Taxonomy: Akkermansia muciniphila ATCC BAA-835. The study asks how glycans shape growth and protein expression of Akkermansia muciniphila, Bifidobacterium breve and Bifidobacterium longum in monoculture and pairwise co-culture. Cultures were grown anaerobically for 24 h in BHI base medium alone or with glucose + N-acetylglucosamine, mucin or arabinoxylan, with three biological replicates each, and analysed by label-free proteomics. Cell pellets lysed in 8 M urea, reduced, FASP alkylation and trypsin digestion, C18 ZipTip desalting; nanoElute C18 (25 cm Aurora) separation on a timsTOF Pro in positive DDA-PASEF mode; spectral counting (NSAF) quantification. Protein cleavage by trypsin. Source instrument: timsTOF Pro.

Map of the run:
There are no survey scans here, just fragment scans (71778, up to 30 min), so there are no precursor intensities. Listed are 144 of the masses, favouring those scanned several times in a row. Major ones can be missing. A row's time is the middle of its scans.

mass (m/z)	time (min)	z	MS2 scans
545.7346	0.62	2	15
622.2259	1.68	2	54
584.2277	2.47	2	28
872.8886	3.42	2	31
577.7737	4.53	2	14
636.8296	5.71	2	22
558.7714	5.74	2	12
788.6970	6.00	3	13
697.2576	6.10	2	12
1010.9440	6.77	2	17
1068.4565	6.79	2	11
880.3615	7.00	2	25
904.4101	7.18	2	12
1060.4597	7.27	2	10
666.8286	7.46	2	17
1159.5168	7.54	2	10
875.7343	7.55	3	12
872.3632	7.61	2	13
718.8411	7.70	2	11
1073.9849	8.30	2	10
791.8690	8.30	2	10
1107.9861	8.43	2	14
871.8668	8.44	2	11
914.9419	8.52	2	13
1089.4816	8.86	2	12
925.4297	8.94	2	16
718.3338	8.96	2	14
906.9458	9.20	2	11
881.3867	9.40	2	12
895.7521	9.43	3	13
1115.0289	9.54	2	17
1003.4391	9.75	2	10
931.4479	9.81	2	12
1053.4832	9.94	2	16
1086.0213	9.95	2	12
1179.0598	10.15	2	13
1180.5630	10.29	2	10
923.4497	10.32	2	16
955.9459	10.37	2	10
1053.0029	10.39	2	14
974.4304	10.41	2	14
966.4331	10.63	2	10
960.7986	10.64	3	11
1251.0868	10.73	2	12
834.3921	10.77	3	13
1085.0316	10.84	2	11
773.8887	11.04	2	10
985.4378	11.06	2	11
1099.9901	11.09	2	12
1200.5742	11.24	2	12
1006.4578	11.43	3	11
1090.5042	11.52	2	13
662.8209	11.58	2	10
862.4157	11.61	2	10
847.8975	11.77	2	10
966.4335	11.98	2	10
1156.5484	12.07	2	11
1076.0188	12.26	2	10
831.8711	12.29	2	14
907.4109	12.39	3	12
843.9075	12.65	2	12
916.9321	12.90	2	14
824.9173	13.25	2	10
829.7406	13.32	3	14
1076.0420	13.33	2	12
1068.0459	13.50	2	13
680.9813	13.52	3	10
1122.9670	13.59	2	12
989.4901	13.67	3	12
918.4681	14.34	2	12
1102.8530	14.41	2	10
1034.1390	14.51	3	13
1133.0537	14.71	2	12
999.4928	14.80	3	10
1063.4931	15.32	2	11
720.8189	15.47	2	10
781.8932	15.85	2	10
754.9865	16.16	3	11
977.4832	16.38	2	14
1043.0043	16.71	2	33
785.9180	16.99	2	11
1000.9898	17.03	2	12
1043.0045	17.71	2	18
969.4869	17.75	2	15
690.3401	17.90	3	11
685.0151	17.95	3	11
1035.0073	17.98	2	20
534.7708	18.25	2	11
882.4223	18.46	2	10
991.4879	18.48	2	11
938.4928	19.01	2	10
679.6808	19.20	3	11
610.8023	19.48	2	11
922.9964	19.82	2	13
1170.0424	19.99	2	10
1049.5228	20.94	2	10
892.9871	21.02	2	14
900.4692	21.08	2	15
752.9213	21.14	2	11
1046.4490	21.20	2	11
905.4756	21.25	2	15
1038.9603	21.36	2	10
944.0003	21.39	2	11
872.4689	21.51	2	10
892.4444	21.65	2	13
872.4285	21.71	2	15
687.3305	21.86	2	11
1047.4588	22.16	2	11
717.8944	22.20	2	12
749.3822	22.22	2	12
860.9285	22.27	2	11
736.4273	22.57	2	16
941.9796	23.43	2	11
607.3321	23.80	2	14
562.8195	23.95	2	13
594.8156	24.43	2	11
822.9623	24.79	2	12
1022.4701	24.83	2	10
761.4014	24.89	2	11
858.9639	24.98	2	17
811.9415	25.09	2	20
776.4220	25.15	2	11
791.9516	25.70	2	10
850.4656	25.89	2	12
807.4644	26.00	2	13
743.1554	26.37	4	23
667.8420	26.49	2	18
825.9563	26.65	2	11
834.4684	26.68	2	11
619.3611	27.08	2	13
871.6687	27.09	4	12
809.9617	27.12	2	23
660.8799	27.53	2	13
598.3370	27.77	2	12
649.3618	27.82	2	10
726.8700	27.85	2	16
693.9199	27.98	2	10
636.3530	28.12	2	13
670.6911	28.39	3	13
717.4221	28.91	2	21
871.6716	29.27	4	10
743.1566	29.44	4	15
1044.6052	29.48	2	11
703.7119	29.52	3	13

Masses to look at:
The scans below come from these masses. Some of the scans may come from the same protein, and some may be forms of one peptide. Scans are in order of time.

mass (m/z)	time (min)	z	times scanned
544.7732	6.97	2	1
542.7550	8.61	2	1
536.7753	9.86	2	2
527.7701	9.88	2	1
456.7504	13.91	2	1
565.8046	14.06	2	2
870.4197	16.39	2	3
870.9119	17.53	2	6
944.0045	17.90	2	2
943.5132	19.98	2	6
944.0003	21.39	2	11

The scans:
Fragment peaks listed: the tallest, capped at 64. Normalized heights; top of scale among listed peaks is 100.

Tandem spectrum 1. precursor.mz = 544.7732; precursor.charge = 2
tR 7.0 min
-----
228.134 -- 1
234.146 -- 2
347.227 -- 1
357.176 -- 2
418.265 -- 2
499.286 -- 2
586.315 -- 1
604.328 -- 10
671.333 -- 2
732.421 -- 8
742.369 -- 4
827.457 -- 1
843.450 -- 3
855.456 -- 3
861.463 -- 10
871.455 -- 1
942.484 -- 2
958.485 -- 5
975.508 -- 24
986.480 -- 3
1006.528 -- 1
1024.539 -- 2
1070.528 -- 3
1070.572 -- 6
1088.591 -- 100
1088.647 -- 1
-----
Peaks accounted for: 942.484 y(9)-NH3
Candidate sequences:
- EAGHTVISM[Oxidation]K | weak

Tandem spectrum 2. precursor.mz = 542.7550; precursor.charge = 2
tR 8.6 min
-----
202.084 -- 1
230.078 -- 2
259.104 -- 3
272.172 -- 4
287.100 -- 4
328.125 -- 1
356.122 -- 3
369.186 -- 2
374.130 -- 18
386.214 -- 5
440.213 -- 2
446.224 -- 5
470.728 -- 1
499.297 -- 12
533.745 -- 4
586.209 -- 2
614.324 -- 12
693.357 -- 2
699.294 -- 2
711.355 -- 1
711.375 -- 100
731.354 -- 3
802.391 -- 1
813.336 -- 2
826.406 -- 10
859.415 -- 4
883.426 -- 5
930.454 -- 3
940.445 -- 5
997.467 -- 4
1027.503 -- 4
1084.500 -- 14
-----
Peaks accounted for: 272.172 y(2) | 386.214 y(3) | 499.297 y(4) | 614.324 y(5) | 711.375 y(6) | 826.406 y(7) | 883.426 y(8) | 940.445 y(9) | 470.728 y(9)(2+) | 997.467 y(10) | 202.084 b(3) | 259.104 b(4) | 374.130 b(5) | 586.209 b(7) | 699.294 b(8) | 813.336 b(9) | 369.186 y(3)-NH3 | 356.122 b(5)-H2O | 533.745 parent-H2O(2+) | 1084.500 parent | 230.078 internal-GGD | 287.100 internal-GGGD | 440.213 internal-PDLN
Candidate sequences:
- SGGGDPDLNPR | very strong

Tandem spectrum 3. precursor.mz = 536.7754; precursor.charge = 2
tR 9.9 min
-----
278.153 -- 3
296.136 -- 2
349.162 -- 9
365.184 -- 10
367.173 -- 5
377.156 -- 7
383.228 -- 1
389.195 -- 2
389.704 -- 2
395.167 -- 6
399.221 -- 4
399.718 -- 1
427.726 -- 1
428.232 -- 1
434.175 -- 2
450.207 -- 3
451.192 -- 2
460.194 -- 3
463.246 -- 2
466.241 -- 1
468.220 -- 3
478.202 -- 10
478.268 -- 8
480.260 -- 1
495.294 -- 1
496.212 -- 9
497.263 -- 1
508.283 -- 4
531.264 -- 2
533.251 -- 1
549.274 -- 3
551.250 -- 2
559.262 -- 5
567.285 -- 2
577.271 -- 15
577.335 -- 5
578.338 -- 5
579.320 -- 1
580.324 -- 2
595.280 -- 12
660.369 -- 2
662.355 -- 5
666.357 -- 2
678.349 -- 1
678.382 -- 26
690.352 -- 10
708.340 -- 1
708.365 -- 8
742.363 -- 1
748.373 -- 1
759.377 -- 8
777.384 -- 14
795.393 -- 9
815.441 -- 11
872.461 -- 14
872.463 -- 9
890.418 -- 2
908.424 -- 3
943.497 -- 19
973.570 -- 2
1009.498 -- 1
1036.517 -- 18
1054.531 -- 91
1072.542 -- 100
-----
Peaks accounted for: 278.153 y(2) | 365.184 y(3) | 478.268 y(4) | 577.335 y(5) | 678.382 y(6) | 815.441 y(7) | 872.463 y(8) | 943.497 y(9) | 395.167 b(4) | 496.212 b(5) | 595.280 b(6) | 708.365 b(7) | 795.393 b(8) | 660.369 y(6)-H2O | 399.221 y(7)-H2O(2+) | 427.726 y(8)-H2O(2+) | 463.246 y(9)-H2O(2+) | 377.156 b(4)-H2O | 478.202 b(5)-H2O | 577.271 b(6)-H2O | 690.352 b(7)-H2O | 777.384 b(8)-H2O | 389.195 b(8)-H2O(2+) | 908.424 b(9)-H2O | 367.173 a(4) | 468.220 a(5) | 567.285 a(6) | 1072.542 parent | 296.136 internal-GHT | 428.232 y(8)-H2O(2+) isotope
Candidate sequences:
- EAGHTVISMK | very strong

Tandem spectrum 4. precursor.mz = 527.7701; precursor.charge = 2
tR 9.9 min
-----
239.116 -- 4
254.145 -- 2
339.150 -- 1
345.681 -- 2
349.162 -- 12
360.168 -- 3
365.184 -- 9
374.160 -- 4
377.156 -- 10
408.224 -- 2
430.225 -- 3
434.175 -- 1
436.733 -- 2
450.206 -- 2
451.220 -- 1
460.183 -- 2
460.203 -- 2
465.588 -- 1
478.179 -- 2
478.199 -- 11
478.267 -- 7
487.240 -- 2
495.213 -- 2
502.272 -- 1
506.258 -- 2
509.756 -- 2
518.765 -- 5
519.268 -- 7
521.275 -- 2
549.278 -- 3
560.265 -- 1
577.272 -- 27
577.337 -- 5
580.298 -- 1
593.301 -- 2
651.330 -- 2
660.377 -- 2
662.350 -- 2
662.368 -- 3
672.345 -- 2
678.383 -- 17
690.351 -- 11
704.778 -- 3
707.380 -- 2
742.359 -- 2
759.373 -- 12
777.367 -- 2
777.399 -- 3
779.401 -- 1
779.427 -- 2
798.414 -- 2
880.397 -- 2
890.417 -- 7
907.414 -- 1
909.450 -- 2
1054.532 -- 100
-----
Relative to scan 3, this peptide measures about 18.01 Da lighter. Shared peaks include scan 3's y(3), y(4), y(5) and y(6). Moved by the same mass: scan 3's b(4) to 377.156, b(5) to 478.199, b(6) to 577.272, b(7) to 690.351.
Peaks accounted for: 365.184 y(3) | 478.267 y(4) | 577.337 y(5) | 678.383 y(6) | 408.224 y(7)(2+) | 436.733 y(8)(2+) | 377.156 b(4) | 478.199 b(5) | 577.272 b(6) | 690.351 b(7) | 345.681 b(7)(2+) | 660.377 y(6)-H2O | 798.414 y(7)-NH3 | 672.345 b(7)-H2O | 759.373 b(8)-H2O | 890.417 b(9)-H2O | 349.162 a(4) | 450.206 a(5) | 549.278 a(6) | 518.765 parent-H2O(2+) | 1054.532 parent
Candidate sequences:
- [Glu->pyro-Glu]-EAGHTVISMK | moderate

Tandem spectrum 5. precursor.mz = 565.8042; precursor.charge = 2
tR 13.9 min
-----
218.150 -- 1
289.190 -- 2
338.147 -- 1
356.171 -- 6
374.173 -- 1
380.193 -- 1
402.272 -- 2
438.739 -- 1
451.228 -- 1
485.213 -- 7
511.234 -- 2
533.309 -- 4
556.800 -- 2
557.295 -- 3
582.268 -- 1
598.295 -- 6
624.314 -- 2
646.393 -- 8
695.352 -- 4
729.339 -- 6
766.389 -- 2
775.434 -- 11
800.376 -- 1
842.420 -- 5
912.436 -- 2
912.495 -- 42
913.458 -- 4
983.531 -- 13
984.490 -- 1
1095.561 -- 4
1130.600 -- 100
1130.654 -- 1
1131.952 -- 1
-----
Peaks accounted for: 218.150 y(2) | 402.272 y(4) | 533.309 y(5) | 646.393 y(6) | 775.434 y(7) | 912.495 y(8) | 983.531 y(9) | 356.171 b(3) | 485.213 b(4) | 598.295 b(5) | 729.339 b(6) | 842.420 b(7) | 913.458 b(8) | 984.490 b(9) | 556.800 parent-H2O(2+) | 557.295 parent-NH3(2+) | 1130.600 parent | 338.147 internal-AHE | 374.173 internal-EIM | 380.193 internal-HEI | 451.228 internal-AHEI | 511.234 internal-HEIM
Candidate sequences:
- FAHEIMLAAK | very strong

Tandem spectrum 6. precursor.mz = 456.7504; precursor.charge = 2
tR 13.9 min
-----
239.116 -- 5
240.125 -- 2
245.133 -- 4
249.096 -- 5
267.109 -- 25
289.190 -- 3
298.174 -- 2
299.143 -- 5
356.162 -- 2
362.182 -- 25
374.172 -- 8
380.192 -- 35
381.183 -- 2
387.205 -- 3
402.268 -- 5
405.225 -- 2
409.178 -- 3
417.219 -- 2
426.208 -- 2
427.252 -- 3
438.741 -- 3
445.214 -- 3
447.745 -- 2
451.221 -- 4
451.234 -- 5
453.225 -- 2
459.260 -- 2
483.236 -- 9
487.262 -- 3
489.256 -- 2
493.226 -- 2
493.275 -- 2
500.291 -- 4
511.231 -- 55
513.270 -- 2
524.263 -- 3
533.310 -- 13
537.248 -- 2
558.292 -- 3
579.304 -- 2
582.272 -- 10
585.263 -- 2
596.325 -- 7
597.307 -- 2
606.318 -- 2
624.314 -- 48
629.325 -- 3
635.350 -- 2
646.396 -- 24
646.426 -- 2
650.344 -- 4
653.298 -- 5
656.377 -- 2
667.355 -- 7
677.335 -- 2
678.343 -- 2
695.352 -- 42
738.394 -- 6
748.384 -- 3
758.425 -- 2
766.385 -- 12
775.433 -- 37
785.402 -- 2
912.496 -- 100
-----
Relative to scan 5, this peptide measures about 218.11 Da lighter. Recurring here: that scan's y(4), y(5), y(6) and y(7). Moved by the same mass: that scan's b(4) to 267.109 (b(2) here), b(5) to 380.192 (b(3) here), b(6) to 511.231 (b(4) here), b(7) to 624.314 (b(5) here), b(8) to 695.352 (b(6) here).
Peaks accounted for: 289.190 y(3) | 402.268 y(4) | 533.310 y(5) | 646.396 y(6) | 775.433 y(7) | 267.109 b(2) | 380.192 b(3) | 511.231 b(4) | 624.314 b(5) | 695.352 b(6) | 766.385 b(7) | 758.425 y(7)-NH3 | 249.096 b(2)-H2O | 362.182 b(3)-H2O | 493.226 b(4)-H2O | 606.318 b(5)-H2O | 677.335 b(6)-H2O | 748.384 b(7)-H2O | 239.116 a(2) | 483.236 a(4) | 667.355 a(6) | 738.394 a(7) | 447.745 parent-H2O(2+) | 912.496 parent | 356.162 internal-EIM-H2O | 374.172 internal-EIM | 387.205 internal-MLAA
Candidate sequences:
- HEIMLAAK | very strong

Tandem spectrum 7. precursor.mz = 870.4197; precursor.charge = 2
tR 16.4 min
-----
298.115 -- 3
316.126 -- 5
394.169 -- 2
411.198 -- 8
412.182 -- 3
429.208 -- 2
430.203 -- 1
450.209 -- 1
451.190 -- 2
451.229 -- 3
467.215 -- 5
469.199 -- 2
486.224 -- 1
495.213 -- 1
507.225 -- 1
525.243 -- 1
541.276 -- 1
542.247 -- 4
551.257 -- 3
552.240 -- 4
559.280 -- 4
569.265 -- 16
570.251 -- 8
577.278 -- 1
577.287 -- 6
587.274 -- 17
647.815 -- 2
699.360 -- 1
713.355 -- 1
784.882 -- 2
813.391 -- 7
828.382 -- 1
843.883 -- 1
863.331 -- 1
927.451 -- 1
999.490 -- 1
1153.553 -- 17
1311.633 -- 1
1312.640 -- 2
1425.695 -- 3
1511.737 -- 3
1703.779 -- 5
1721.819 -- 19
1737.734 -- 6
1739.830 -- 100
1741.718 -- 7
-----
Peaks accounted for: 451.229 y(3) | 813.391 y(6) | 999.490 y(8) | 1153.553 y(10) | 577.287 y(10)(2+) | 1311.633 y(12) | 1511.737 y(14) | 784.882 y(15)(2+) | 316.126 b(4) | 429.208 b(5) | 486.224 b(6) | 587.274 b(7) | 828.382 b(10) | 927.451 b(11) | 647.815 y(12)-NH3(2+) | 298.115 b(4)-H2O | 411.198 b(5)-H2O | 412.182 b(5)-NH3 | 469.199 b(6)-NH3 | 569.265 b(7)-H2O | 570.251 b(7)-NH3 | 559.280 a(7) | 1739.830 parent | 1312.640 y(12) isotope
Candidate sequences:
- NGGSIGTPGSVAYQFER | very strong

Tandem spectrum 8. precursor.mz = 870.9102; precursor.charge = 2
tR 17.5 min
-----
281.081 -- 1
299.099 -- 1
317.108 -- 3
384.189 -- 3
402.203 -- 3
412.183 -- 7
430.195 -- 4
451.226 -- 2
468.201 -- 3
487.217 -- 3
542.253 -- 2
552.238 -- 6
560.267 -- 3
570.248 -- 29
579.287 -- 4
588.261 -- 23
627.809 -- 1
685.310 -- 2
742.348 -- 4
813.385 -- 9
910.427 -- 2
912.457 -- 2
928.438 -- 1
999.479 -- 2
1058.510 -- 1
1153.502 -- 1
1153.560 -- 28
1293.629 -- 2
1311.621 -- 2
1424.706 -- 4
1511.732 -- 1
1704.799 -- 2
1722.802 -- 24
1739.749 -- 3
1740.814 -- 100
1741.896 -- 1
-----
Against scan 7, this peptide measures about 0.98 Da heavier. Recurring here: scan 7's y(3), y(6), y(10), y(12) and y(14). Moved by the same mass: that scan's b(4) to 317.108, b(5) to 430.195, b(6) to 487.217, b(7) to 588.261, b(11) to 928.438.
Peaks accounted for: 451.226 y(3) | 579.287 y(4) | 813.385 y(6) | 912.457 y(7) | 1153.560 y(10) | 627.809 y(11)(2+) | 1311.621 y(12) | 1424.706 y(13) | 1511.732 y(14) | 317.108 b(4) | 430.195 b(5) | 487.217 b(6) | 588.261 b(7) | 685.310 b(8) | 742.348 b(9) | 928.438 b(11) | 999.479 b(12) | 1293.629 y(12)-H2O | 299.099 b(4)-H2O | 412.183 b(5)-H2O | 570.248 b(7)-H2O | 910.427 b(11)-H2O | 560.267 a(7) | 1740.814 parent
Candidate sequences:
- N[Deamidated]GGSIGTPGSVAYQFER | very strong

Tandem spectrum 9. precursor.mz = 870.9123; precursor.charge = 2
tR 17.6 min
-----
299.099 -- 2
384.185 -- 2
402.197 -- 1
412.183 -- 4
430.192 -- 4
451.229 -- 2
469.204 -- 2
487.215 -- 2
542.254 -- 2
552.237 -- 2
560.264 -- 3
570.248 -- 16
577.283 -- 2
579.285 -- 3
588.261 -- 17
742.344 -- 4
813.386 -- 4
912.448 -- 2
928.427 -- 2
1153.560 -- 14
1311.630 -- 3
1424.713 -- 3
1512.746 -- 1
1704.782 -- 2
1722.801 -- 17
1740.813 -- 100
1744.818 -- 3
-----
Same precursor as scan 8 and at about the same time. Recurring here: that scan's b(11), y(3), y(4), y(6), y(7), y(10), y(12) and y(13).
Peaks accounted for: 451.229 y(3) | 579.285 y(4) | 813.386 y(6) | 912.448 y(7) | 1153.560 y(10) | 577.283 y(10)(2+) | 1311.630 y(12) | 1424.713 y(13) | 430.192 b(5) | 487.215 b(6) | 588.261 b(7) | 928.427 b(11) | 299.099 b(4)-H2O | 412.183 b(5)-H2O | 469.204 b(6)-H2O | 570.248 b(7)-H2O | 402.197 a(5) | 560.264 a(7) | 1740.813 parent
Candidate sequences:
- N[Deamidated]GGSIGTPGSVAYQFER | strong

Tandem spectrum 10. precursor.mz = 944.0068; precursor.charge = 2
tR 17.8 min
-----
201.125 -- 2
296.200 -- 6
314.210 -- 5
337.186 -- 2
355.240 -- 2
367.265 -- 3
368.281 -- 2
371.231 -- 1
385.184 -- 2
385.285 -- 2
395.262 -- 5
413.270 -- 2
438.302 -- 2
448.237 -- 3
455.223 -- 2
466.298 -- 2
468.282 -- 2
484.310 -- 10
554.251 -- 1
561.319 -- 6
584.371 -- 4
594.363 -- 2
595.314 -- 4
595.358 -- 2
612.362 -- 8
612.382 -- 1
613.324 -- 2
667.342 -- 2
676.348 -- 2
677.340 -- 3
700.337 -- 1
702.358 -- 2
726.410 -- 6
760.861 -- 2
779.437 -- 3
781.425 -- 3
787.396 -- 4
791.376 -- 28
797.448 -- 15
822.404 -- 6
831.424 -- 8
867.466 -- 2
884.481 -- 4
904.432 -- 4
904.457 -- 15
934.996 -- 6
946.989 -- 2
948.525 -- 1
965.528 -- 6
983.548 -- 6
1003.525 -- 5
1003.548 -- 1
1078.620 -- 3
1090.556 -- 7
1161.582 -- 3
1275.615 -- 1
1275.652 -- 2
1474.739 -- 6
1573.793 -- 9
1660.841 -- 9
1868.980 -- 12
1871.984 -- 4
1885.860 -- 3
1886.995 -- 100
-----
Peaks accounted for: 448.237 y(4) | 561.319 y(5) | 676.348 y(6) | 791.376 y(7) | 904.457 y(8) | 1003.525 y(9) | 1090.556 y(10) | 1161.582 y(11) | 1275.652 y(12) | 702.358 y(13)(2+) | 1474.739 y(14) | 1573.793 y(15) | 787.396 y(15)(2+) | 1660.841 y(16) | 314.210 b(3) | 413.270 b(4) | 484.310 b(5) | 612.362 b(6) | 726.410 b(7) | 797.448 b(8) | 884.481 b(9) | 983.548 b(10) | 201.125 y(2)-NH3 | 822.404 y(16)-NH3(2+) | 296.200 b(3)-H2O | 395.262 b(4)-H2O | 466.298 b(5)-H2O | 594.363 b(6)-H2O | 779.437 b(8)-H2O | 867.466 b(9)-NH3 | 965.528 b(10)-H2O | 1078.620 b(11)-H2O | 584.371 a(6) | 934.996 parent-H2O(2+) | 1886.995 parent
Candidate sequences:
- LISVAQNASVIN[Deamidated]DLETAK | very strong

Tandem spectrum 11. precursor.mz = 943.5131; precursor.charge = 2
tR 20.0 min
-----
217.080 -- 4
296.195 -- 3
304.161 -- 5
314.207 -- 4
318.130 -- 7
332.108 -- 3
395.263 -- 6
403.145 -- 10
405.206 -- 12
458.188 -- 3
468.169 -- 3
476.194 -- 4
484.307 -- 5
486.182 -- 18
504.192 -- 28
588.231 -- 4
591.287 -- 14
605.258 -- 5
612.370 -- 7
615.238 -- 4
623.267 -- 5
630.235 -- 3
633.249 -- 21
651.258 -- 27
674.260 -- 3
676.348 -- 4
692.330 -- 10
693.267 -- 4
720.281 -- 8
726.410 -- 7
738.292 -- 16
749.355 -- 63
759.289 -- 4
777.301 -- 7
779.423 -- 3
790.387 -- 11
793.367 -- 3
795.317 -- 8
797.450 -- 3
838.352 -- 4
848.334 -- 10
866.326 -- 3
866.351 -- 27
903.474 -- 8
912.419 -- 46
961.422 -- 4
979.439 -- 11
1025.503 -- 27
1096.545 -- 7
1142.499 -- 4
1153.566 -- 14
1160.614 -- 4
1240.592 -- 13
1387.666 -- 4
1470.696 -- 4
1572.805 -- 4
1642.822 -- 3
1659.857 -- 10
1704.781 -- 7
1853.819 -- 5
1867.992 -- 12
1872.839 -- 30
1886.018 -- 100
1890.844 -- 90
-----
Relative to scan 10, the neutral mass is about 0.99 Da lighter. Shared peaks include that scan's b(3), b(5), b(6), b(7), b(8) and y(6). Moved by the same mass: that scan's y(7) to 790.387, y(8) to 903.474, y(11) to 1160.614, y(15) to 1572.805, y(16) to 1659.857.
Peaks accounted for: 676.348 y(6) | 790.387 y(7) | 903.474 y(8) | 1160.614 y(11) | 1572.805 y(15) | 1659.857 y(16) | 314.207 b(3) | 484.307 b(5) | 612.370 b(6) | 726.410 b(7) | 797.450 b(8) | 1642.822 y(16)-NH3 | 296.195 b(3)-H2O | 395.263 b(4)-H2O | 1886.018 parent
Candidate sequences:
- LISVAQNASVINDLETAK | strong

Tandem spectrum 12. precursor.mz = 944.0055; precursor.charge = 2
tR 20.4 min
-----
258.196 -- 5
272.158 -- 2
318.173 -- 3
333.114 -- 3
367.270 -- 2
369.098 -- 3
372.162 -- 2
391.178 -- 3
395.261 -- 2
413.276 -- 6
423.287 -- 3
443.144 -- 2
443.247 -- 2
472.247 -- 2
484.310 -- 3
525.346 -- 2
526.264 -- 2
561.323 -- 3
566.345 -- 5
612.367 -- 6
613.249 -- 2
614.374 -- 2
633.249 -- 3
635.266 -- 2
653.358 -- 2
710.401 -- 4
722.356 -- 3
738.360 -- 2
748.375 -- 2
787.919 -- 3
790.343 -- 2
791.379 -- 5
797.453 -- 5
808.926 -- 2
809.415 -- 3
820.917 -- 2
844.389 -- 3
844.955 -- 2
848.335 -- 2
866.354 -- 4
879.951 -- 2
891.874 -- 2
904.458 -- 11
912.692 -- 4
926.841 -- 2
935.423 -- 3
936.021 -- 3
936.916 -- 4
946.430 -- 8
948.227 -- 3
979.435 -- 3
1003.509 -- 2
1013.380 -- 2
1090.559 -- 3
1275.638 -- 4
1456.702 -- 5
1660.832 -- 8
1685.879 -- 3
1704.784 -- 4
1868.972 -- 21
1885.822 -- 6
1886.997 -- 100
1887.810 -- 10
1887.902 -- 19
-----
The same precursor as scan 10, but 3 min later. Recurring here: scan 10's b(6), b(8), y(5), y(7), y(8), y(10), y(12) and y(16).
Peaks accounted for: 561.323 y(5) | 791.379 y(7) | 904.458 y(8) | 1090.559 y(10) | 1275.638 y(12) | 1660.832 y(16) | 413.276 b(4) | 484.310 b(5) | 612.367 b(6) | 797.453 b(8) | 395.261 b(4)-H2O | 1886.997 parent
Candidate sequences:
- LISVAQNASVIN[Deamidated]DLETAK | strong

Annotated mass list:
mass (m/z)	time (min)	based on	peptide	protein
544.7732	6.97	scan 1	EAGHTVISM[Oxidation]K (uncertain)	Amuc_0709, if the peptide is right
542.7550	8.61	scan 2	SGGGDPDLNPR	Amuc_0709
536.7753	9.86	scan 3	EAGHTVISMK	Amuc_0709
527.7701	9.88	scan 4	[Glu->pyro-Glu]-EAGHTVISMK (uncertain)	Amuc_0709, if the peptide is right
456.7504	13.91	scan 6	HEIMLAAK	Amuc_0709
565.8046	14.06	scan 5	FAHEIMLAAK	Amuc_0709
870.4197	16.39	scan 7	NGGSIGTPGSVAYQFER	Amuc_0709
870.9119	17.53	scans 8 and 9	N[Deamidated]GGSIGTPGSVAYQFER	Amuc_0709
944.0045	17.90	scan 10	LISVAQNASVIN[Deamidated]DLETAK	Amuc_0709
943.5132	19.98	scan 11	LISVAQNASVINDLETAK	Amuc_0709
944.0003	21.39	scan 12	LISVAQNASVIN[Deamidated]DLETAK	Amuc_0709

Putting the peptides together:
- Scans 2, 3, 5, 6, 7, 8, 9, 10, 11 and 12: 6 peptides of Probable transcriptional regulatory protein Amuc_0709 (Amuc_0709, B2UQ11). These scans cover residues 28-48, 120-136 and 191-218 of its 251 residues. Scans 1 and 4 may belong here too.